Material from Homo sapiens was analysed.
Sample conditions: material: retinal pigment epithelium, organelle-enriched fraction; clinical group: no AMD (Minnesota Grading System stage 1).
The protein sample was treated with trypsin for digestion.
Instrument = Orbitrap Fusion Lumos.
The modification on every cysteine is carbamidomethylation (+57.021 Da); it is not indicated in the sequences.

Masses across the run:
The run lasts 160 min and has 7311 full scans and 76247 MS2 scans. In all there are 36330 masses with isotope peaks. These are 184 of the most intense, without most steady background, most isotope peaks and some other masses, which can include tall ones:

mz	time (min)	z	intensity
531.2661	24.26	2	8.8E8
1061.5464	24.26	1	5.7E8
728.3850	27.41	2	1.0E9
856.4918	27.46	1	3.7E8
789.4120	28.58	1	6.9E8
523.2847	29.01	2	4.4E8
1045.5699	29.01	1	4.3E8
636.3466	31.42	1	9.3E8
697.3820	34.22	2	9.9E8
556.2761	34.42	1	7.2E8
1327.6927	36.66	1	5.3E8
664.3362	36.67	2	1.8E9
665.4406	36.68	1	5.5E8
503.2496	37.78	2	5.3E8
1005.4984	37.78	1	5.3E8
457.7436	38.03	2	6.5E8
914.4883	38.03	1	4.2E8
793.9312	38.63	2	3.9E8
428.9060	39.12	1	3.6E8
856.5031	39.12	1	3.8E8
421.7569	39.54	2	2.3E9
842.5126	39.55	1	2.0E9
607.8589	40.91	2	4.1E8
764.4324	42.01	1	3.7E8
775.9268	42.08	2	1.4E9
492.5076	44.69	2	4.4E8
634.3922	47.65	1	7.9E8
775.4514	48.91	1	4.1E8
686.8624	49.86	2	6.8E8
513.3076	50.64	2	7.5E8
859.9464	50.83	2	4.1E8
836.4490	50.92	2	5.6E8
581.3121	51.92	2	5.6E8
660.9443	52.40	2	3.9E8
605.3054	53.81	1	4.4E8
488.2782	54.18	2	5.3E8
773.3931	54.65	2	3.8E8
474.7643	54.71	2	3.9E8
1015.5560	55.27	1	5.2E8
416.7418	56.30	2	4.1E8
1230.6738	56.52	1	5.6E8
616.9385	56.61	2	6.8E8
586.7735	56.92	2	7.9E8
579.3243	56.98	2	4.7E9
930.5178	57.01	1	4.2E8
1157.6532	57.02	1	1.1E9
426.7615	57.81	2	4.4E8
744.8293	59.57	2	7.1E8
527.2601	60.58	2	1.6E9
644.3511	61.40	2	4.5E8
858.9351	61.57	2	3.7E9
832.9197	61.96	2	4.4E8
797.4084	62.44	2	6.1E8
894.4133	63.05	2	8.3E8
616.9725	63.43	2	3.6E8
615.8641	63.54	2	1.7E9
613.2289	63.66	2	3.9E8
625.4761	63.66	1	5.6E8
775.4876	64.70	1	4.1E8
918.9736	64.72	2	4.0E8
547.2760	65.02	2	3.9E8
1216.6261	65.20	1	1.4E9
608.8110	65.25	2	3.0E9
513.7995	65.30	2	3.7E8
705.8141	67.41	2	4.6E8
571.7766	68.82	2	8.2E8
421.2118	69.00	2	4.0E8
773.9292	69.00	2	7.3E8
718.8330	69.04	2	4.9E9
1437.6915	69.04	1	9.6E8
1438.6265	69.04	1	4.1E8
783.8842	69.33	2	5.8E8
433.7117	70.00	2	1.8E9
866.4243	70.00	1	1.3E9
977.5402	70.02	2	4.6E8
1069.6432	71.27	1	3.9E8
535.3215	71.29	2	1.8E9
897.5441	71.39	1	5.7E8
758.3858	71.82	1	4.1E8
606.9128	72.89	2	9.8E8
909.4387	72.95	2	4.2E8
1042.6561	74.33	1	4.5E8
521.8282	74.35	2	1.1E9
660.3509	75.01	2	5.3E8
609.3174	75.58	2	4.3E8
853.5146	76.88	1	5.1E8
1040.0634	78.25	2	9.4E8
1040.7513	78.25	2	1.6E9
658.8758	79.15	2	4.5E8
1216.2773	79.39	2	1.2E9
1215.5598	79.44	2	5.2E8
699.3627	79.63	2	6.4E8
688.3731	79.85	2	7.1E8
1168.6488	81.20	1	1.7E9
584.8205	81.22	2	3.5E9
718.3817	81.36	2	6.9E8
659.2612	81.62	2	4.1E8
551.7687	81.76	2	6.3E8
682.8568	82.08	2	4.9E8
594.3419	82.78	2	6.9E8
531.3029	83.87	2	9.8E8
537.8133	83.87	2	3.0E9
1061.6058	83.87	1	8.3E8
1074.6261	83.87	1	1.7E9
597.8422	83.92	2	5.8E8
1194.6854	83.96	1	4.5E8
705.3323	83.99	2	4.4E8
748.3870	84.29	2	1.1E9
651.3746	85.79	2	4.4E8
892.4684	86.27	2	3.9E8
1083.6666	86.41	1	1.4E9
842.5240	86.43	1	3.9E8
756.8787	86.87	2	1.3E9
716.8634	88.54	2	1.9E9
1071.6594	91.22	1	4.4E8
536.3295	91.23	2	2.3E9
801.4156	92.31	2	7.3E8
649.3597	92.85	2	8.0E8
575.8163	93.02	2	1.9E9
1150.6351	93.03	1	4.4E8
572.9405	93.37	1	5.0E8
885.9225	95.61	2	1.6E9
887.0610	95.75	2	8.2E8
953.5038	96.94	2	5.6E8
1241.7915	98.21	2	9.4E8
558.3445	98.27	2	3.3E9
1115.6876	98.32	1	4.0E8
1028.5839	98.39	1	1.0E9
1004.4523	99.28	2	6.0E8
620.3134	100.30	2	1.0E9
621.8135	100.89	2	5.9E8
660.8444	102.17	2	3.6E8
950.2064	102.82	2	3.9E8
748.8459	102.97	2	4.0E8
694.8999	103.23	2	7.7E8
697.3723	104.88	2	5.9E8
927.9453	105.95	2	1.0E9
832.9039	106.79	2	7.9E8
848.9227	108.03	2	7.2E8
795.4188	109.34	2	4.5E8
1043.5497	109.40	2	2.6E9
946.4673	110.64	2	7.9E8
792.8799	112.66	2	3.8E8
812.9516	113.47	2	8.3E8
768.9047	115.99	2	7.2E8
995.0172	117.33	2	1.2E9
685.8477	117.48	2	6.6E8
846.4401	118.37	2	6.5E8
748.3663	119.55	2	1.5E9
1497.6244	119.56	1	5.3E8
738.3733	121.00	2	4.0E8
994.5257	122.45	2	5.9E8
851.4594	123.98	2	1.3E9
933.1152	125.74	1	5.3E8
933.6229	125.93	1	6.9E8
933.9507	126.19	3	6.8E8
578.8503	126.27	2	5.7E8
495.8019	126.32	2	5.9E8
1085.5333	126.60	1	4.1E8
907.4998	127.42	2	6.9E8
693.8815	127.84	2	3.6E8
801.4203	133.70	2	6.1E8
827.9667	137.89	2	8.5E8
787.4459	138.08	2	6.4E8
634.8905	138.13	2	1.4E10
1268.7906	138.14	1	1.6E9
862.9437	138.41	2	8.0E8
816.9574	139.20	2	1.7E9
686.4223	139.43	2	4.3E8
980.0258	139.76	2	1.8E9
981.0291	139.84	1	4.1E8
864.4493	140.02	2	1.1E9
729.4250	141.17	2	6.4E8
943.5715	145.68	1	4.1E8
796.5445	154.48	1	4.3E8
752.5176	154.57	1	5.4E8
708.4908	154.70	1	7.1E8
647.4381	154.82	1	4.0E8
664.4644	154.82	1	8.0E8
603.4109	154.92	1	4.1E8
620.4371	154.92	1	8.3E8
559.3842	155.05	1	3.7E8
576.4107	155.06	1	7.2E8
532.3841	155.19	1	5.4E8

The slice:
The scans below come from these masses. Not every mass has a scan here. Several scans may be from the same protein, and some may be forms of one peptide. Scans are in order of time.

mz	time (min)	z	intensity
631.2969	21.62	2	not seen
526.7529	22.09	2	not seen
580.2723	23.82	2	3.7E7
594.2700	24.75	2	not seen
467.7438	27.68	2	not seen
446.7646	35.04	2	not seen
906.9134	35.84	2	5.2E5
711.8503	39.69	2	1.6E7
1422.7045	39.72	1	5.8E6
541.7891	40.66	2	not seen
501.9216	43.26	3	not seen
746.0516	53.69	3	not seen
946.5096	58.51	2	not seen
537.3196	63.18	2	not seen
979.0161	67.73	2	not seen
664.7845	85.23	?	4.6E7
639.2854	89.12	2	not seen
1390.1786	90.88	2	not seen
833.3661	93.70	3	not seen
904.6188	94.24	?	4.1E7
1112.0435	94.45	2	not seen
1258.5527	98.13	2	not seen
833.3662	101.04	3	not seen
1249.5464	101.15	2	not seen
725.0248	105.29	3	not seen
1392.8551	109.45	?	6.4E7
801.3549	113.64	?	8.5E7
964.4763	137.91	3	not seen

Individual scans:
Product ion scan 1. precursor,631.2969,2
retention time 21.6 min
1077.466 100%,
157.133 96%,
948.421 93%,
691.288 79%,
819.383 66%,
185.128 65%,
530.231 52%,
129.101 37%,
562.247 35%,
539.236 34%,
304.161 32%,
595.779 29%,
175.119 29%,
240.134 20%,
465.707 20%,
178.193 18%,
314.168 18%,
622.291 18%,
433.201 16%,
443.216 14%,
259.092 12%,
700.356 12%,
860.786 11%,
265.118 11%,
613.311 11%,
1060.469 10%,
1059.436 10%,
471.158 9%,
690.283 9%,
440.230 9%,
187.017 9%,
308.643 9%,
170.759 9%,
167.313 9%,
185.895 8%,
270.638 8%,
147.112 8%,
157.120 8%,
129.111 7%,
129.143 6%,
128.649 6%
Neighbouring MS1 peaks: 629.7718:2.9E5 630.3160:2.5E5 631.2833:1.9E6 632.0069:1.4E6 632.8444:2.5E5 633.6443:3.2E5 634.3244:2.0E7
Peak assignments: 175.119 [y1] | 304.161 [y2] | 433.201 [y3] | 562.247 [y4] | 691.288 [y5] | 819.383 [y6] | 948.421 [y7] | 1077.466 [y8] | 539.236 [y8²⁺] | 595.779 [y9²⁺] | 185.128 [b2] | 314.168 [b3] | 443.216 [b4] | 700.356 [b6] | 465.707 [y7-H2O²⁺] | 530.231 [y8-H2O²⁺] | 157.133 [a2] | 622.291 [precursor-H2O²⁺] | 259.092 [internal-EE]
Likeliest peptide: ALEEKEEEER [very strong]

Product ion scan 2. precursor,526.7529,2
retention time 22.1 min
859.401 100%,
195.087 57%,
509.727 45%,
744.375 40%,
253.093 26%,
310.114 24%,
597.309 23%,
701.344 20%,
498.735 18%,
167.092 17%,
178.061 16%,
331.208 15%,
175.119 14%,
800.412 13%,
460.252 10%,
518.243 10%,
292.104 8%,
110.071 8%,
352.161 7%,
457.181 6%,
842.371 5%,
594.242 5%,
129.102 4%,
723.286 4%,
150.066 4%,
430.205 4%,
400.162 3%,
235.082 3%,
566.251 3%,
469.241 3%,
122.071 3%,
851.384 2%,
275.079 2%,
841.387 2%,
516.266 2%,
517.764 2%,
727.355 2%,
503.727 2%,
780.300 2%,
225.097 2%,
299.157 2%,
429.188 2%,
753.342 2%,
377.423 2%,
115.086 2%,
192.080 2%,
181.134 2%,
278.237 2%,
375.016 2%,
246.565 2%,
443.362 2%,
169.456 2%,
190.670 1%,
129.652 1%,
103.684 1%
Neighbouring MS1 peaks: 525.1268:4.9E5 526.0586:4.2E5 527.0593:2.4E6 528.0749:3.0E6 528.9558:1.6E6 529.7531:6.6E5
Peak assignments: 175.119 [y1] | 516.266 [y4] | 701.344 [y6] | 800.412 [y7] | 469.241 [y8²⁺] | 253.093 [b2] | 352.161 [b3] | 235.082 [b2-H2O] | 225.097 [a2] | 518.243 [precursor-NH3²⁺] | 110.071 [immonium H]
Likeliest peptide: DHVGQGFHR [very strong]

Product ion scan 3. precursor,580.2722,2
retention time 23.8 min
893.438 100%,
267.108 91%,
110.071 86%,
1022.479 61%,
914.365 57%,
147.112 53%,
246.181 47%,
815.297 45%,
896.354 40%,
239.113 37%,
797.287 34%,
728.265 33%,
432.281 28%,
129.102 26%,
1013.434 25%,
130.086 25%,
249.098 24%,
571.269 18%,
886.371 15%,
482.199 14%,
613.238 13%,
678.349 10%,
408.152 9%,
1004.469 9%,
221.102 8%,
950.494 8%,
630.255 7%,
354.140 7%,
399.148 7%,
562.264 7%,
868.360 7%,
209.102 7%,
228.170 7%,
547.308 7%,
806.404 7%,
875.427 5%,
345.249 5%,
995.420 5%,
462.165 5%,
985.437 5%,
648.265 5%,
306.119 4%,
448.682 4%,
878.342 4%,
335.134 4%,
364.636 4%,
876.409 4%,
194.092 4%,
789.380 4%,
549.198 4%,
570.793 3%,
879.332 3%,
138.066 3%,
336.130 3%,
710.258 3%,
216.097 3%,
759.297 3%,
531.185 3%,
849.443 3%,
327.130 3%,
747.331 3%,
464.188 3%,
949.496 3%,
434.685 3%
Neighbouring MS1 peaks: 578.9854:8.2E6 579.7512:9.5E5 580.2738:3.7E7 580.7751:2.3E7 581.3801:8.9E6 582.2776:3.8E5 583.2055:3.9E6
Peak assignments: 147.112 [y1] | 246.181 [y2] | 345.249 [y3] | 432.281 [y4] | 547.308 [y5] | 678.349 [y6] | 806.404 [y7] | 893.438 [y8] | 1022.479 [y9] | 267.108 [b2] | 354.140 [b3] | 482.199 [b4] | 613.238 [b5] | 728.265 [b6] | 364.636 [b6²⁺] | 815.297 [b7] | 408.152 [b7²⁺] | 914.365 [b8] | 1013.434 [b9] | 129.102 [y1-H2O] | 130.086 [y1-NH3] | 228.170 [y2-H2O] | 789.380 [y7-NH3] | 875.427 [y8-H2O] | 876.409 [y8-NH3] | 1004.469 [y9-H2O] | 249.098 [b2-H2O] | 336.130 [b3-H2O] | 464.188 [b4-H2O] | 710.258 [b6-H2O] | 797.287 [b7-H2O] | 399.148 [b7-H2O²⁺] | 896.354 [b8-H2O] | 448.682 [b8-H2O²⁺] | 995.420 [b9-H2O] | 239.113 [a2] | 886.371 [a8] | 985.437 [a9] | 571.269 [precursor-H2O²⁺] | 216.097 [internal-SQ] | 462.165 [internal-SQMD] | 110.071 [immonium H]
Likeliest peptide: HESQMDSVVK [very strong]

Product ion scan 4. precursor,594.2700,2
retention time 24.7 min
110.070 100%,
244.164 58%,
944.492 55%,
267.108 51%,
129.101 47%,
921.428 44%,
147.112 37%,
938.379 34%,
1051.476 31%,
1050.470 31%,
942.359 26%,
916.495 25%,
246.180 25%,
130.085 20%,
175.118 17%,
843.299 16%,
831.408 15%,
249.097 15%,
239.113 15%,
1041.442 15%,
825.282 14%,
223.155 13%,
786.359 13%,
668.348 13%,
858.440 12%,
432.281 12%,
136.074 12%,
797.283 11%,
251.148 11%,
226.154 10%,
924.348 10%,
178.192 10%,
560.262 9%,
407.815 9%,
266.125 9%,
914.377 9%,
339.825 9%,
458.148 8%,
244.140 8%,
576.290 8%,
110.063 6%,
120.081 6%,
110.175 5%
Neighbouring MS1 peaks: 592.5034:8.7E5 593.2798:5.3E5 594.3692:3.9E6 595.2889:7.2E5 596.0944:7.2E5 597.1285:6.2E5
Against scan 3, this peptide measures about 28.00 Da heavier. Shared peaks include scan 3's b2, y1, y2 and y4. Moved by the same mass: scan 3's b7 to 843.299, b8 to 942.359, y8 to 921.428, y9 to 1050.470.
Peak assignments: 147.112 [y1] | 246.180 [y2] | 432.281 [y4] | 921.428 [y8] | 1050.470 [y9] | 267.108 [b2] | 843.299 [b7] | 942.359 [b8] | 129.101 [y1-H2O] | 130.085 [y1-NH3] | 249.097 [b2-H2O] | 825.282 [b7-H2O] | 924.348 [b8-H2O] | 239.113 [a2] | 110.070 [immonium H] | 1051.476 [y9 13C]
Likeliest peptide: HES(fo)QMDSVVK [moderate]

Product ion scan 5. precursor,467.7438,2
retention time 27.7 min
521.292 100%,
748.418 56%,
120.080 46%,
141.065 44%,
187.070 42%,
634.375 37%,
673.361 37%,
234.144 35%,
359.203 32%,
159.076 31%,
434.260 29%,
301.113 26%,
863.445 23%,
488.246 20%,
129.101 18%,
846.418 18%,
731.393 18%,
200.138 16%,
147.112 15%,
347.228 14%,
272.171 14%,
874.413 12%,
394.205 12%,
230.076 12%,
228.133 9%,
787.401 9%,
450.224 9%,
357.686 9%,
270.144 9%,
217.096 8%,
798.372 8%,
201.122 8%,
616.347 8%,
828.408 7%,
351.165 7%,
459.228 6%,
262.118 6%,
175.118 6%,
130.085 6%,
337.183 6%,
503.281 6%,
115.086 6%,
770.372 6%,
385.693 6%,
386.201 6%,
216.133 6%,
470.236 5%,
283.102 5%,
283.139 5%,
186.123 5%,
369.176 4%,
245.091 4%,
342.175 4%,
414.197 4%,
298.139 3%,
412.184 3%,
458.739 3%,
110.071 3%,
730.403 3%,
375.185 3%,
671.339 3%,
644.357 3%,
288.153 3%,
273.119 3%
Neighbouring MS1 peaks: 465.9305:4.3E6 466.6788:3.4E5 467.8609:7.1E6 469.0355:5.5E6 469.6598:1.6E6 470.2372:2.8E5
Peak assignments: none
Likeliest peptide: not identified

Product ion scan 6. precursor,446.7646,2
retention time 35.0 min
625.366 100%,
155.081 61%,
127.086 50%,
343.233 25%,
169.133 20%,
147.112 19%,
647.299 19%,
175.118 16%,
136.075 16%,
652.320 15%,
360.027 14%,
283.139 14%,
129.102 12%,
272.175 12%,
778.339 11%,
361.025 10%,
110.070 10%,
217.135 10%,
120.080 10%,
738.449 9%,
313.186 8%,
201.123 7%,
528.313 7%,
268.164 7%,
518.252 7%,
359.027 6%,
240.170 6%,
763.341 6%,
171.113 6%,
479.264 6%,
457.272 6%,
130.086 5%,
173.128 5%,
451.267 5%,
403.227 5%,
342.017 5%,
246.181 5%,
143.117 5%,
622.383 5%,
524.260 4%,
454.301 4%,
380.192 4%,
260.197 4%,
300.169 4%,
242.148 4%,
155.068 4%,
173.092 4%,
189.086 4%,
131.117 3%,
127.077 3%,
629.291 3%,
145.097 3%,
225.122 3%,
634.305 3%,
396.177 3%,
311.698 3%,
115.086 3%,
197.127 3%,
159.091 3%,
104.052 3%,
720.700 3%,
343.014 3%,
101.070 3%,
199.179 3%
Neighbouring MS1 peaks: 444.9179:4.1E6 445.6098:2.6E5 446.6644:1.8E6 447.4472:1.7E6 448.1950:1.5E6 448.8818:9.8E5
Peak assignments: 147.112 [y1] | 246.181 [y2] | 343.233 [y3] | 457.272 [y4] | 528.313 [y5] | 625.366 [y6] | 313.186 [y6²⁺] | 738.449 [y7] | 155.081 [b2] | 268.164 [b3] | 129.102 [y1-H2O] | 130.086 [y1-NH3] | 127.086 [a2] | 240.170 [a3] | 169.133 [internal-PV-CO] | 197.127 [internal-PV] | 283.139 [internal-PAN] | 380.192 [internal-PANP]
Likeliest peptide: GPLPANPVK [very strong]

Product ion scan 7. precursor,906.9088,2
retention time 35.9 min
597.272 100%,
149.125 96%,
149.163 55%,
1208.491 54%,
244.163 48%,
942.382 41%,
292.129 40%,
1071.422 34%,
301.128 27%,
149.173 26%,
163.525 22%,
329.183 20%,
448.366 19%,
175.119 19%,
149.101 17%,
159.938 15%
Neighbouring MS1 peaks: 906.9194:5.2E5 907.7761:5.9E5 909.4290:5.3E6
Peak assignments: 175.119 [y1] | 597.272 [y5] | 942.382 [y8] | 1071.422 [y9] | 1208.491 [y10] | 292.129 [b2] | 329.183 [internal-QLS]
Likeliest peptide: YQLSIHETEDPND(-h2o)NR [very weak]

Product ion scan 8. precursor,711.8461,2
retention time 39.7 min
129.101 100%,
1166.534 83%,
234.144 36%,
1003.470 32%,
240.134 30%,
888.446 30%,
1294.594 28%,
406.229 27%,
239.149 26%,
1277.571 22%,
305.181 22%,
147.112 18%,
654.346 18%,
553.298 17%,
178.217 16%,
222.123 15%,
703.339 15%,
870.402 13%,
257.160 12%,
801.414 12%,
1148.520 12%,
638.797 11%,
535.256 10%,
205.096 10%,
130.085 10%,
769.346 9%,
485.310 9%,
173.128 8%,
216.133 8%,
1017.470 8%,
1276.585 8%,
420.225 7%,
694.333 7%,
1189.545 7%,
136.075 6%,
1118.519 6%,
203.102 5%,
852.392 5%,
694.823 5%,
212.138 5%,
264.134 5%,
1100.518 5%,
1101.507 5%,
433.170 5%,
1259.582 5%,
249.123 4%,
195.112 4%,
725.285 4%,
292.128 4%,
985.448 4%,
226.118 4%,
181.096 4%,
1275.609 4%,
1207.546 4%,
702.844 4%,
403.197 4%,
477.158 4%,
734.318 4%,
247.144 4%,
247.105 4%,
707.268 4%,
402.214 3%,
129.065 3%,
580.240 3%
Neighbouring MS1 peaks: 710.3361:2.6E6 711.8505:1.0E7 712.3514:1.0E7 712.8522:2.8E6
Peak assignments: 147.112 [y1] | 234.144 [y2] | 305.181 [y3] | 406.229 [y4] | 553.298 [y5] | 654.346 [y6] | 801.414 [y7] | 888.446 [y8] | 1003.470 [y9] | 1166.534 [y10] | 1294.594 [y11] | 257.160 [b2] | 420.225 [b3] | 535.256 [b4] | 769.346 [b6] | 870.402 [b7] | 1017.470 [b8] | 1118.519 [b9] | 1189.545 [b10] | 1276.585 [b11] | 638.797 [b11²⁺] | 129.101 [y1-H2O] | 130.085 [y1-NH3] | 216.133 [y2-H2O] | 985.448 [y9-H2O] | 1148.520 [y10-H2O] | 1277.571 [y11-NH3] | 239.149 [b2-H2O] | 240.134 [b2-NH3] | 402.214 [b3-H2O] | 403.197 [b3-NH3] | 852.392 [b7-H2O] | 1100.518 [b9-H2O] | 702.844 [precursor-H2O²⁺] | 703.339 [precursor-NH3²⁺] | 249.123 [internal-FT] | 264.134 [internal-QY-CO] | 292.128 [internal-QY] | 136.075 [immonium Y]
Likeliest peptide: KQYDSFTFTASK [very strong]

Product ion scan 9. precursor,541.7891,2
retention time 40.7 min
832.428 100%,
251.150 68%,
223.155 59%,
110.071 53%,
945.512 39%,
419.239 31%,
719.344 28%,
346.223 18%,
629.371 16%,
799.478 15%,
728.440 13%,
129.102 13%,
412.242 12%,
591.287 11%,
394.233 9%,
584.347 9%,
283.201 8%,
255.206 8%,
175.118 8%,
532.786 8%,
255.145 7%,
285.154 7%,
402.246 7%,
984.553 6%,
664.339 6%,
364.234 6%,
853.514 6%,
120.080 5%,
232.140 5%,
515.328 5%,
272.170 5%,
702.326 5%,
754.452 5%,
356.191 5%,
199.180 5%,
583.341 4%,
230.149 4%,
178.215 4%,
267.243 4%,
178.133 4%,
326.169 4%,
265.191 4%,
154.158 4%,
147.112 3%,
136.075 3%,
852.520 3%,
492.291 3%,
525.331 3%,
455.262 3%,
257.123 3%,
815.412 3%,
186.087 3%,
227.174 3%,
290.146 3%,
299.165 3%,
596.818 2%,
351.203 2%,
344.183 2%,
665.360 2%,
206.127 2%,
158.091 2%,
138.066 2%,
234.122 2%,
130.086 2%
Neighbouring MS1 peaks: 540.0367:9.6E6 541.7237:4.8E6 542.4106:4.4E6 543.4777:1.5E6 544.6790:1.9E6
Peak assignments: 175.118 [y1] | 272.170 [y2] | 419.239 [y3] | 591.287 [y5] | 719.344 [y6] | 832.428 [y7] | 945.512 [y8] | 251.150 [b2] | 364.234 [b3] | 492.291 [b4] | 664.339 [b6] | 158.091 [y1-NH3] | 255.145 [y2-NH3] | 346.223 [b3-H2O] | 223.155 [a2] | 532.786 [precursor-H2O²⁺] | 186.087 [internal-QG] | 199.180 [internal-LL-CO] | 227.174 [internal-LL] | 110.071 [immonium H] | 120.080 [immonium F]
Likeliest peptide: HLLQGDFPR [very strong]

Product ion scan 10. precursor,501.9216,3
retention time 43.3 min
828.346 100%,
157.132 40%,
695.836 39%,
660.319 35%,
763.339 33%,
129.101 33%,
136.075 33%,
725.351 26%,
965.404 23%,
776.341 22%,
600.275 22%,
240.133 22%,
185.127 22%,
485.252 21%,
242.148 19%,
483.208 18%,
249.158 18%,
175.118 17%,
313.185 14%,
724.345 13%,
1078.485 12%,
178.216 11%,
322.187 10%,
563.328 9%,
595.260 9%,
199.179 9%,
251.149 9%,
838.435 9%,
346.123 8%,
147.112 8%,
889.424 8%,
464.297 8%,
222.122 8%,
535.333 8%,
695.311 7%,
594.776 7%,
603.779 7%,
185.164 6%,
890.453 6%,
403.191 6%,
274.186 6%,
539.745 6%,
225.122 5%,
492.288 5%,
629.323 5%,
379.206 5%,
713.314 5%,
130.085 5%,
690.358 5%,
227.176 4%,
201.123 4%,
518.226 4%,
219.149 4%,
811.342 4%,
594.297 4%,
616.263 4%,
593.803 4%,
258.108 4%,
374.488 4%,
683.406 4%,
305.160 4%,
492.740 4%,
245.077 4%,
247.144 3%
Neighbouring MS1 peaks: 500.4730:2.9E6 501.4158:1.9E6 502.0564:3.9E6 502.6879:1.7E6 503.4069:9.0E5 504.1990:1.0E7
Peak assignments: 346.123 [y3] | 616.263 [y5] | 828.346 [y7] | 965.404 [y8] | 483.208 [y8²⁺] | 1078.485 [y9] | 539.745 [y9²⁺] | 603.779 [y10²⁺] | 660.319 [y11²⁺] | 695.836 [y12²⁺] | 185.127 [b2] | 594.776 [y10-H2O²⁺] | 595.260 [y10-NH3²⁺] | 157.132 [a2] | 313.185 [internal-ALQ] | 379.206 [internal-QLH] | 492.288 [internal-LQLH] | 695.311 [internal-PDRNPD]
Likeliest peptide: LALQLHPDRNPDD [very strong]

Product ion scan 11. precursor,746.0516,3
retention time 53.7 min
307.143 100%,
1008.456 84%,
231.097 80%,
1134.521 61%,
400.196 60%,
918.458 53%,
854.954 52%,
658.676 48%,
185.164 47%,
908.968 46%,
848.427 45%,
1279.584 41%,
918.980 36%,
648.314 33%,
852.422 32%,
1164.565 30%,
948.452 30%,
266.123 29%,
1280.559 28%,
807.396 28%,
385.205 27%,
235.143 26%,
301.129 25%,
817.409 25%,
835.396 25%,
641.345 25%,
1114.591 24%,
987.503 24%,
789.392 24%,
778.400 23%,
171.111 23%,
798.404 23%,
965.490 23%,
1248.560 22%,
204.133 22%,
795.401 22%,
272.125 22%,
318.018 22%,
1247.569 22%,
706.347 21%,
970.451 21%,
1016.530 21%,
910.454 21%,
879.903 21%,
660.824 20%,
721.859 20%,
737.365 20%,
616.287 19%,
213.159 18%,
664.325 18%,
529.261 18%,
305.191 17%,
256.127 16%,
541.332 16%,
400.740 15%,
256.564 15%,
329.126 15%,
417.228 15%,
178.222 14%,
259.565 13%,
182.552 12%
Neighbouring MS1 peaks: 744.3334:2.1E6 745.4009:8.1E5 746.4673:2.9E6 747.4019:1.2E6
Peak assignments: 307.143 [y2] | 1114.591 [y9] | 798.404 [y13²⁺] | 854.954 [y14²⁺] | 918.980 [y15²⁺] | 987.503 [y16²⁺] | 658.676 [y16³⁺] | 400.196 [b3] | 641.345 [b5] | 795.401 [b13²⁺] | 852.422 [b14²⁺] | 908.968 [b15²⁺] | 789.392 [y13-H2O²⁺] | 910.454 [y15-NH3²⁺] | 948.452 [b8-H2O] | 235.143 [a2]
Likeliest peptide: VYHQLMGHRPQLENLLCK [very strong]

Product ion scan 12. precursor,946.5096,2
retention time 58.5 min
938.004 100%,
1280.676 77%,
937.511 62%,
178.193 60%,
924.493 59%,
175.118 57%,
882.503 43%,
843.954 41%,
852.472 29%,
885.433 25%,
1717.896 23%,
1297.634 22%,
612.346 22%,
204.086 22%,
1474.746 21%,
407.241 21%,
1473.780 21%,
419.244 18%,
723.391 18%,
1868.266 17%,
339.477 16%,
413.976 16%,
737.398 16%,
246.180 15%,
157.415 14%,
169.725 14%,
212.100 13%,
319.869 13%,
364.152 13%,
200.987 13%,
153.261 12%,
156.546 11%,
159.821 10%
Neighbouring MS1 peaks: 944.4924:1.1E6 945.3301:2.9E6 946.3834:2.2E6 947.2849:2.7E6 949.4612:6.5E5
Peak assignments: 175.118 [y1] | 419.244 [y3] | 1280.676 [y11] | 852.472 [y15²⁺] | 612.346 [b6] | 1473.780 [b14] | 737.398 [b14²⁺] | 1717.896 [b16] | 843.954 [y15-NH3²⁺] | 937.511 [precursor-H2O²⁺] | 938.004 [precursor-NH3²⁺]
Likeliest peptide: STPGLRPQHLSGLEMIR [strong]

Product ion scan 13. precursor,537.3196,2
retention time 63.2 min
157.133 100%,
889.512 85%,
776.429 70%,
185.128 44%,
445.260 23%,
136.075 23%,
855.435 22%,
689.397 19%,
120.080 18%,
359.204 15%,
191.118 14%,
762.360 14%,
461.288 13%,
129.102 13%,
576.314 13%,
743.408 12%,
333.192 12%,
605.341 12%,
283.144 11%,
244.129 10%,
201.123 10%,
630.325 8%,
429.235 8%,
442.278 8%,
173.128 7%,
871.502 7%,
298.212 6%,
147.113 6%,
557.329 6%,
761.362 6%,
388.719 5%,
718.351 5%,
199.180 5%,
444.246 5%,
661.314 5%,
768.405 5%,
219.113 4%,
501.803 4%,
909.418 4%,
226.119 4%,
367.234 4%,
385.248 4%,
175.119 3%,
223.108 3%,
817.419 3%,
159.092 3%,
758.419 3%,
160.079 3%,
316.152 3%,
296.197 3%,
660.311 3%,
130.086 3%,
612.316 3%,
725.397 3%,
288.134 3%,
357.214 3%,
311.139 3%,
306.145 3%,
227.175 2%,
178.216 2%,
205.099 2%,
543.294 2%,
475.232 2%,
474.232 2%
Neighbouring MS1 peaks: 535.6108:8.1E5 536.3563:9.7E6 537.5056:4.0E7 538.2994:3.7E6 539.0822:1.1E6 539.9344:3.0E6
Peak assignments: 147.113 [y1] | 333.192 [y2] | 461.288 [y3] | 576.314 [y4] | 689.397 [y5] | 776.429 [y6] | 388.719 [y6²⁺] | 889.512 [y7] | 445.260 [y7²⁺] | 501.803 [y8²⁺] | 185.128 [b2] | 298.212 [b3] | 385.248 [b4] | 129.102 [y1-H2O] | 130.086 [y1-NH3] | 758.419 [y6-H2O] | 871.502 [y7-H2O] | 367.234 [b4-H2O] | 157.133 [a2] | 173.128 [internal-LS-CO] | 199.180 [internal-IL-CO] | 201.123 [internal-LS] | 227.175 [internal-IL] | 244.129 [internal-DK] | 316.152 [internal-SLD] | 357.214 [internal-LDK] | 429.235 [internal-LSLD] | 444.246 [internal-SLDK] | 543.294 [internal-LDKW] | 159.092 [immonium W]
Likeliest peptide: AILSLDKWK [very strong]
Another precursor seems to contribute: YFTWDPSR, charge 2, m/z 536.25; its peaks: 175.119 [y1] | 311.139 [b2] | 359.204 [y3] | 474.232 [y4] | 660.311 [y5] | 761.362 [y6]

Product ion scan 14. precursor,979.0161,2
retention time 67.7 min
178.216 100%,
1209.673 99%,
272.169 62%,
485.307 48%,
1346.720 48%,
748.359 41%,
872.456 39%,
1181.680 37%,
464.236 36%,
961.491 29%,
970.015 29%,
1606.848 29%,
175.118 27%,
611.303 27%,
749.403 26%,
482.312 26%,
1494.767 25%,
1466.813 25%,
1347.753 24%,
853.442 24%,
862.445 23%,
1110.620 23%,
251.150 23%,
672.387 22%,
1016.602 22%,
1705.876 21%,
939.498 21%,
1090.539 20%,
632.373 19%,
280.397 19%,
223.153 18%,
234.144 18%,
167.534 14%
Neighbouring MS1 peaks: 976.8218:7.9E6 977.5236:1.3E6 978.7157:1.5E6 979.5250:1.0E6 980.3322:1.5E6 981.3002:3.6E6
Peak assignments: 234.144 [y2] | 464.236 [y4] | 611.303 [y5] | 748.359 [y6] | 672.387 [b6] | 1110.620 [b10] | 1209.673 [b11] | 1346.720 [b12] | 862.445 [b15²⁺] | 1705.876 [b15-H2O] | 853.442 [b15-H2O²⁺] | 1181.680 [a11] | 970.015 [precursor-H2O²⁺]
Likeliest peptide: SIAIMRPNNLVHFTESK [strong]

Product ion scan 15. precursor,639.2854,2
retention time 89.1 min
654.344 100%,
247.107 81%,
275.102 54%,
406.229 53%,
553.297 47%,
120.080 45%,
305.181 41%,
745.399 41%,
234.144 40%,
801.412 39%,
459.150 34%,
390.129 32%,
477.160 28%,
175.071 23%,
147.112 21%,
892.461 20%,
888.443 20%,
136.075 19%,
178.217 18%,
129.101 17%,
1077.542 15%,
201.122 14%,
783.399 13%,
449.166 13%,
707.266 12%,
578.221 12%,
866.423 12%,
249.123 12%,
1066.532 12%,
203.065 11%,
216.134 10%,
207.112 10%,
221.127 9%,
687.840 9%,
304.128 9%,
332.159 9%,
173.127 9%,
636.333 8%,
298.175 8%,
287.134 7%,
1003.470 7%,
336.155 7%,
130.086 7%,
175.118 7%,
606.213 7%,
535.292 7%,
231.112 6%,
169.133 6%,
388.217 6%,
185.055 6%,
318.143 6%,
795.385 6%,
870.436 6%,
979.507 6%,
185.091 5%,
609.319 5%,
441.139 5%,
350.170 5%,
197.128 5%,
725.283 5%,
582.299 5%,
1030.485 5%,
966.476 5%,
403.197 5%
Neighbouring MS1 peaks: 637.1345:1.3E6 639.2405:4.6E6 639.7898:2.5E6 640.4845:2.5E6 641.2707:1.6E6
Compared with scan 8, the neutral mass is about 145.12 Da lighter. Recurring here: that scan's y2, y3, y4, y5, y6, y7, y8 and y9. Moved by the same mass: scan 8's b3 to 275.102 (b2 here), b4 to 390.129 (b3 here).
Peak assignments: 147.112 [y1] | 234.144 [y2] | 305.181 [y3] | 406.229 [y4] | 553.297 [y5] | 654.344 [y6] | 801.412 [y7] | 888.443 [y8] | 1003.470 [y9] | 275.102 [b2] | 390.129 [b3] | 477.160 [b4] | 129.101 [y1-H2O] | 130.086 [y1-NH3] | 216.134 [y2-H2O] | 388.217 [y4-H2O] | 636.333 [y6-H2O] | 783.399 [y7-H2O] | 870.436 [y8-H2O] | 459.150 [b4-H2O] | 606.213 [b5-H2O] | 707.266 [b6-H2O] | 247.107 [a2] | 449.166 [a4] | 175.071 [internal-DS-CO] | 185.055 [internal-DS-H2O] | 203.065 [internal-DS] | 221.127 [internal-FT-CO] | 231.112 [internal-FT-H2O] | 249.123 [internal-FT] | 318.143 [internal-SFT-H2O] | 332.159 [internal-TFT-H2O] | 336.155 [internal-SFT] | 350.170 [internal-TFT] | 120.080 [immonium F] | 136.075 [immonium Y]
Likeliest peptide: (pyro)-QYDSFTFTASK [very strong]

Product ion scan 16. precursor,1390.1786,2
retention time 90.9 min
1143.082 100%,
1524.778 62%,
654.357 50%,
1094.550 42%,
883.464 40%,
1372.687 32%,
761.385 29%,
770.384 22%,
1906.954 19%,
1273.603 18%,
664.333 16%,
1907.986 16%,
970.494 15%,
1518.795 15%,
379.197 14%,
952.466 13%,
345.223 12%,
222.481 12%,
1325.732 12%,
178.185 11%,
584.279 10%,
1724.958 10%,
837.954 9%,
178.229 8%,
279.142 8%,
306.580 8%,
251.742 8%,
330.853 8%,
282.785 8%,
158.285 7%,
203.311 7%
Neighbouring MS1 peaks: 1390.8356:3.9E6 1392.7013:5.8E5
Peak assignments: 345.223 [y3] | 654.357 [y6] | 1524.778 [y14] | 1906.954 [y18] | 1094.550 [y21²⁺] | 1143.082 [y22²⁺] | 379.197 [internal-PPPS]
Likeliest peptide: TYETPPPSPGLDPTFSNQPVPPDAVR [weak]

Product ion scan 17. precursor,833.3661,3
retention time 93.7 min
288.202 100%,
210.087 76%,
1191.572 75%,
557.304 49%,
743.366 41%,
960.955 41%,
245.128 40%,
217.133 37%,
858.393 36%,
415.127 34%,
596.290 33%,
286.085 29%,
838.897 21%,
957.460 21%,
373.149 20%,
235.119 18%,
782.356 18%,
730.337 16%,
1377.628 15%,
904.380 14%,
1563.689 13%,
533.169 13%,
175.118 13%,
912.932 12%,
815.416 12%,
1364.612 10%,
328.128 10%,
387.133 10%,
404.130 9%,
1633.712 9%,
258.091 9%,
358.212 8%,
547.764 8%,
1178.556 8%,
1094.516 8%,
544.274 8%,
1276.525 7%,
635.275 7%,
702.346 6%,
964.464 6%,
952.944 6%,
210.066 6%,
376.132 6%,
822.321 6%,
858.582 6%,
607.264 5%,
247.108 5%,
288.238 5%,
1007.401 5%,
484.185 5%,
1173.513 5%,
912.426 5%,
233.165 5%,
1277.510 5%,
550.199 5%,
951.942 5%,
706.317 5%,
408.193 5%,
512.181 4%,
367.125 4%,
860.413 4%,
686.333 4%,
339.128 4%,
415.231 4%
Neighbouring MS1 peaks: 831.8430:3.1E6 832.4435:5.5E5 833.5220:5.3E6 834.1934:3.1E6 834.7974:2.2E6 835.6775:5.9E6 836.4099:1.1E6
Peak assignments: 175.118 [y1] | 288.202 [y2] | 557.304 [y5] | 743.366 [y7] | 858.393 [y8] | 957.460 [y9] | 1094.516 [y10] | 547.764 [y10²⁺] | 1191.572 [y11] | 596.290 [y11²⁺] | 1377.628 [y13] | 1563.689 [y15] | 782.356 [y15²⁺] | 838.897 [y16²⁺] | 912.426 [y17²⁺] | 960.955 [y18²⁺] | 286.085 [b3] | 415.127 [b4] | 951.942 [y18-H2O²⁺] | 258.091 [a3] | 387.133 [a4] | 217.133 [internal-PF-CO] | 235.119 [internal-PH] | 245.128 [internal-PF] | 358.212 [internal-PFI] | 408.193 [internal-YPF] | 415.231 [internal-PFIG] | 544.274 [internal-PFIGE] | 635.275 [internal-PHVDGE]
Likeliest peptide: D(-h2o)GMEYPFIGEGEPHVDGEPGDLR [strong]

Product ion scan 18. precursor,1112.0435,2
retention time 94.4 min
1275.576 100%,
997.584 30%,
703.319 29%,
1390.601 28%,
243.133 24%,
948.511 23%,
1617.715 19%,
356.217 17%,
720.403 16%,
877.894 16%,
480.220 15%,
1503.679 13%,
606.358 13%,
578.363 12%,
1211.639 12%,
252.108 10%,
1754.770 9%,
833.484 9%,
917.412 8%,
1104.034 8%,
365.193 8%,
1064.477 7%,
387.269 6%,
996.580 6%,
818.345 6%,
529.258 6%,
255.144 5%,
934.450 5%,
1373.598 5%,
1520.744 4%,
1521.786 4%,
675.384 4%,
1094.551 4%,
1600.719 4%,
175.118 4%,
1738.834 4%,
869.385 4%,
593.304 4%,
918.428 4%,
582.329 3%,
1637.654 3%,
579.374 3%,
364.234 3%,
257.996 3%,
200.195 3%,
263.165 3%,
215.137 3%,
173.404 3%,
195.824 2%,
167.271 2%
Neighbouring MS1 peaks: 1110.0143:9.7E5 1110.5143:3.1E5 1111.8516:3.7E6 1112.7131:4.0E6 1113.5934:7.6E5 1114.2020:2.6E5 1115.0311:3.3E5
Peak assignments: 175.118 [y1] | 529.258 [y4] | 703.319 [y6] | 818.345 [y7] | 917.412 [y8] | 1064.477 [y9] | 1275.576 [y11] | 1390.601 [y12] | 1503.679 [y13] | 1617.715 [y14] | 1754.770 [y15] | 877.894 [y15²⁺] | 243.133 [b2] | 356.217 [b3] | 606.358 [b5] | 720.403 [b6] | 833.484 [b7] | 948.511 [b8] | 255.144 [y2-NH3] | 869.385 [y15-NH3²⁺] | 215.137 [a2] | 578.363 [a5] | 252.108 [internal-HN] | 364.234 [internal-LLH] | 365.193 [internal-LHN] | 480.220 [internal-HNID]
Likeliest peptide: IELLHNIDPNFVDSSPCPR [very strong]

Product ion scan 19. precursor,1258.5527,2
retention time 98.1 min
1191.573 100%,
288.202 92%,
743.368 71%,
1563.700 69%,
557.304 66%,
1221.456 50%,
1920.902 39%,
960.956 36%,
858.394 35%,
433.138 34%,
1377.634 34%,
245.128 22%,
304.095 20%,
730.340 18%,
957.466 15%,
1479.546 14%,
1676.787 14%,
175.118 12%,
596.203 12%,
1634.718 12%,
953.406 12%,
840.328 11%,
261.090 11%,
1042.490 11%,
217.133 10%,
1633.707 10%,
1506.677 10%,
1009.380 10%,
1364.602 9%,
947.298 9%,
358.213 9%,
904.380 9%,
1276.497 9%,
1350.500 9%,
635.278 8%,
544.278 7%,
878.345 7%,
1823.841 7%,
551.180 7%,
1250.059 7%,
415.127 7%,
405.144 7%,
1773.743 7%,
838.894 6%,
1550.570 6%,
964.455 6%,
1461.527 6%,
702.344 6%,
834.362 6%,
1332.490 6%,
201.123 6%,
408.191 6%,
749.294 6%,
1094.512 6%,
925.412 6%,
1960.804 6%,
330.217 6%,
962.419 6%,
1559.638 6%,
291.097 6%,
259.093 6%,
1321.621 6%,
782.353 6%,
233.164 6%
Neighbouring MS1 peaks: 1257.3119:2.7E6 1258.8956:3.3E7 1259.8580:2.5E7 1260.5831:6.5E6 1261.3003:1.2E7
Against scan 17, this peptide measures about 18.01 Da heavier. Shared peaks include that scan's y9, y10, y11, y13, y15, y15²⁺, y16²⁺ and y18²⁺. Moved by the same mass: that scan's b3 to 304.095, b4 to 433.138.
Peak assignments: 175.118 [y1] | 288.202 [y2] | 557.304 [y5] | 743.368 [y7] | 858.394 [y8] | 957.466 [y9] | 1094.512 [y10] | 1191.573 [y11] | 1377.634 [y13] | 1506.677 [y14] | 1563.700 [y15] | 782.353 [y15²⁺] | 1676.787 [y16] | 838.894 [y16²⁺] | 1823.841 [y17] | 1920.902 [y18] | 960.956 [y18²⁺] | 1042.490 [y19²⁺] | 304.095 [b3] | 433.138 [b4] | 596.203 [b5] | 840.328 [b7] | 953.406 [b8] | 1559.638 [b14] | 1773.743 [b16] | 415.127 [b4-H2O] | 405.144 [a4] | 925.412 [a8] | 217.133 [internal-PF-CO] | 245.128 [internal-PF] | 261.090 [internal-ME] | 358.213 [internal-PFI] | 408.191 [internal-YPF] | 544.278 [internal-PFIGE] | 635.278 [internal-PHVDGE]
Likeliest peptide: DGMEYPFIGEGEPHVDGEPGDLR [very strong]

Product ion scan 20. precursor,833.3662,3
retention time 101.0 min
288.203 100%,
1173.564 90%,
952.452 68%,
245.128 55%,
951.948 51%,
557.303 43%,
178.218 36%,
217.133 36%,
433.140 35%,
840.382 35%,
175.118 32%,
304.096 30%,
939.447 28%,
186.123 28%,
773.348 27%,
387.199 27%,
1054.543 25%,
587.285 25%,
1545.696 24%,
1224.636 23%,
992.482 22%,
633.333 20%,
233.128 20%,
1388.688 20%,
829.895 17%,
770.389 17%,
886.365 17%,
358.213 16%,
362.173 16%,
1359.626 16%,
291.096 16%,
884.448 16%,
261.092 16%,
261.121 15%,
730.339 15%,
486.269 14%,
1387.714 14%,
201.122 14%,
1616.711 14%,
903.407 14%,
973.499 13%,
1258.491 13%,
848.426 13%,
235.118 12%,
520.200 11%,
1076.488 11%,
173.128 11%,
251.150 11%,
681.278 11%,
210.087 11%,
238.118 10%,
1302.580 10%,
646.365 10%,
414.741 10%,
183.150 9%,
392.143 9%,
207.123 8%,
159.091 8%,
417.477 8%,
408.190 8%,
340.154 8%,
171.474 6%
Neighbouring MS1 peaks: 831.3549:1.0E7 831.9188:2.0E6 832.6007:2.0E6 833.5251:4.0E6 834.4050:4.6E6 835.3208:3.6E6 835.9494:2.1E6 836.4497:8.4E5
Same precursor as scan 17, but 7 min later. A modification may sit on another residue here, which would move the fragments between the two sites. Shared peaks include scan 17's y1, y2 and y5.
Peak assignments: 175.118 [y1] | 288.203 [y2] | 557.303 [y5] | 840.382 [y8] | 939.447 [y9] | 1173.564 [y11] | 587.285 [y11²⁺] | 1359.626 [y13] | 1545.696 [y15] | 773.348 [y15²⁺] | 829.895 [y16²⁺] | 951.948 [y18²⁺] | 304.096 [b3] | 433.140 [b4] | 207.123 [internal-PH-CO] | 217.133 [internal-PF-CO] | 233.128 [internal-YP-CO] | 235.118 [internal-PH] | 245.128 [internal-PF] | 261.092 [internal-ME] | 261.121 [internal-YP] | 358.213 [internal-PFI] | 408.190 [internal-YPF] | 952.452 [y18²⁺ 13C]
Likeliest peptide: DGMEYPFIGEGEPHVD(-h2o)GEPGDLR [moderate]; DGMEYPFIGEGEPHVDGE(-h2o)PGDLR [very weak]
The peaks do not settle the modification site.

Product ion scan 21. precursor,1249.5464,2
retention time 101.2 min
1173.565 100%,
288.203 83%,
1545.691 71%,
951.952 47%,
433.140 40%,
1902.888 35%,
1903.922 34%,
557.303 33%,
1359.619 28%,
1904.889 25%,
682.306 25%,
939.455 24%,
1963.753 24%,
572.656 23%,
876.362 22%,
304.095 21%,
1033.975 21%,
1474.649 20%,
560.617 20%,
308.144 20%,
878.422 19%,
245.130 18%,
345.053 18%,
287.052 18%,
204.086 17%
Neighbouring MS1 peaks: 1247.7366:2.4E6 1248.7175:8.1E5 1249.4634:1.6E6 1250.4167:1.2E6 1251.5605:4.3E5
Peak assignments: 288.203 [y2] | 557.303 [y5] | 939.455 [y9] | 1173.565 [y11] | 1359.619 [y13] | 1545.691 [y15] | 1902.888 [y18] | 951.952 [y18²⁺] | 304.095 [b3] | 433.140 [b4] | 245.130 [internal-PF]
Likeliest peptide: DGMEYPFIGEGEPHVD(-h2o)GEPGDLR [very weak]

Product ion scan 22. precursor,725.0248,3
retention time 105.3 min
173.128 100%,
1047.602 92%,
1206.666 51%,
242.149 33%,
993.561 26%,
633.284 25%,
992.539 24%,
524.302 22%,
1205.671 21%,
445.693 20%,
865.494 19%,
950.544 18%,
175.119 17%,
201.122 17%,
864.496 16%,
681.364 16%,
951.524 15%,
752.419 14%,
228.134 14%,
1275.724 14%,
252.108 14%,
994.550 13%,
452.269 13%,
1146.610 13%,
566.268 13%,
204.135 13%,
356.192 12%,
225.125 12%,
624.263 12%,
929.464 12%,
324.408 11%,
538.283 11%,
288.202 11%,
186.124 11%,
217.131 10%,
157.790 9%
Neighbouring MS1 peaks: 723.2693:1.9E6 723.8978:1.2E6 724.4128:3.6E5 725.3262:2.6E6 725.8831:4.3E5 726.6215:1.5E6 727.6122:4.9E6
Peak assignments: 950.544 [y8] | 1047.602 [y9] | 524.302 [y9²⁺] | 929.464 [y16²⁺] | 201.122 [b2] | 173.128 [a2]
Likeliest peptide: SLDGM(ox)ESYNLPFGMNIIKK [weak]

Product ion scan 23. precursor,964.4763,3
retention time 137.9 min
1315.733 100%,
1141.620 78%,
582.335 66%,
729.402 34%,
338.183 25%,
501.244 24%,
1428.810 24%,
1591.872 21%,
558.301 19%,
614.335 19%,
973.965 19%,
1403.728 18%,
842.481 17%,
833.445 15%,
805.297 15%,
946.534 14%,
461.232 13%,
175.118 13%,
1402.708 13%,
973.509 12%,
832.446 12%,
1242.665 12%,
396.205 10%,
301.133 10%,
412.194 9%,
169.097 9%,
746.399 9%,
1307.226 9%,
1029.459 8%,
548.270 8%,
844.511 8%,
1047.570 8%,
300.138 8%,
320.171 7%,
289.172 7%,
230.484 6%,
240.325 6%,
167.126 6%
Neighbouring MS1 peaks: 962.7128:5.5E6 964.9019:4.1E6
Peak assignments: 175.118 [y1] | 582.335 [y6] | 729.402 [y7] | 842.481 [y8] | 1141.620 [y11] | 1242.665 [y12] | 1402.708 [y13] | 946.534 [b9] | 300.138 [internal-PAM] | 548.270 [internal-PSLYS]
Likeliest peptide: LSPSLYSVVPASQCCTPAMLFPAPAAR [strong]

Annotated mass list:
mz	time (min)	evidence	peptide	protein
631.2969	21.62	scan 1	ALEEKEEEER	PDE6B
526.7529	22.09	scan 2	DHVGQGFHR	SPATA20
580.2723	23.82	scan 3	HESQMDSVVK	REEP5
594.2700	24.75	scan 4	HES(fo)QMDSVVK (uncertain)	REEP5, if the peptide is right
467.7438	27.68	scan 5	unlabelled	-
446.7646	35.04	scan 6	GPLPANPVK	DPP7
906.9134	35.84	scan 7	YQLSIHETEDPND(-h2o)NR (only a guess)	ATP1A3, if the peptide is right
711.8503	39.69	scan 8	KQYDSFTFTASK	TMED7 (or a close relative)
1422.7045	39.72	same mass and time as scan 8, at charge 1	KQYDSFTFTASK	TMED7 (or a close relative)
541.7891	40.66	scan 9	HLLQGDFPR	LCLAT1
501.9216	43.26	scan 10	LALQLHPDRNPDD	DNAJB11
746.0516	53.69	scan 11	VYHQLMGHRPQLENLLCK	UBR4
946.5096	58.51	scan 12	STPGLRPQHLSGLEMIR	RTCA
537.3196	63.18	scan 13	AILSLDKWK	SLC23A2
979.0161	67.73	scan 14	SIAIMRPNNLVHFTESK	UBR4
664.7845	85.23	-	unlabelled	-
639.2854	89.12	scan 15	(pyro)-QYDSFTFTASK	TMED7 (or a close relative)
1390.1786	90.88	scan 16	TYETPPPSPGLDPTFSNQPVPPDAVR (uncertain)	MPP2, if the peptide is right
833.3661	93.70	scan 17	D(-h2o)GMEYPFIGEGEPHVDGEPGDLR	DNAJB11
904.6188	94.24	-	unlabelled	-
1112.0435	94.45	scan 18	IELLHNIDPNFVDSSPCPR	ARSB
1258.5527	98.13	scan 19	DGMEYPFIGEGEPHVDGEPGDLR	DNAJB11
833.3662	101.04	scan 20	DGMEYPFIGEGEPHVD(-h2o)GEPGDLR (site uncertain)	DNAJB11
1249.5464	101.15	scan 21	DGMEYPFIGEGEPHVD(-h2o)GEPGDLR (only a guess)	DNAJB11, if the peptide is right
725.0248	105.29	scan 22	SLDGM(ox)ESYNLPFGMNIIKK (uncertain)	SLC23A2, if the peptide is right
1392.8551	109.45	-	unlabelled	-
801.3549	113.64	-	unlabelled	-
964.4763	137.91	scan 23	LSPSLYSVVPASQCCTPAMLFPAPAAR	PGAP4

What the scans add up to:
- Scans 8 and 15: 2 peptides of Transmembrane emp24 domain-containing protein 7 (TMED7, Q9Y3B3). These scans cover residues 91-102 of its 224 residues. Each could also come from a close relative.
- Scans 10, 17, 19 and 20: 2 peptides of DnaJ homolog subfamily B member 11 (DNAJB11, Q9UBS4). These scans cover residues 48-60 and 218-240 of its 358 residues. Scan 21 may belong here too.
- Scans 11 and 14: 2 peptides of E3 ubiquitin-protein ligase UBR4 (UBR4, Q5T4S7). These scans cover residues 2579-2595 and 3749-3766 of its 5183 residues.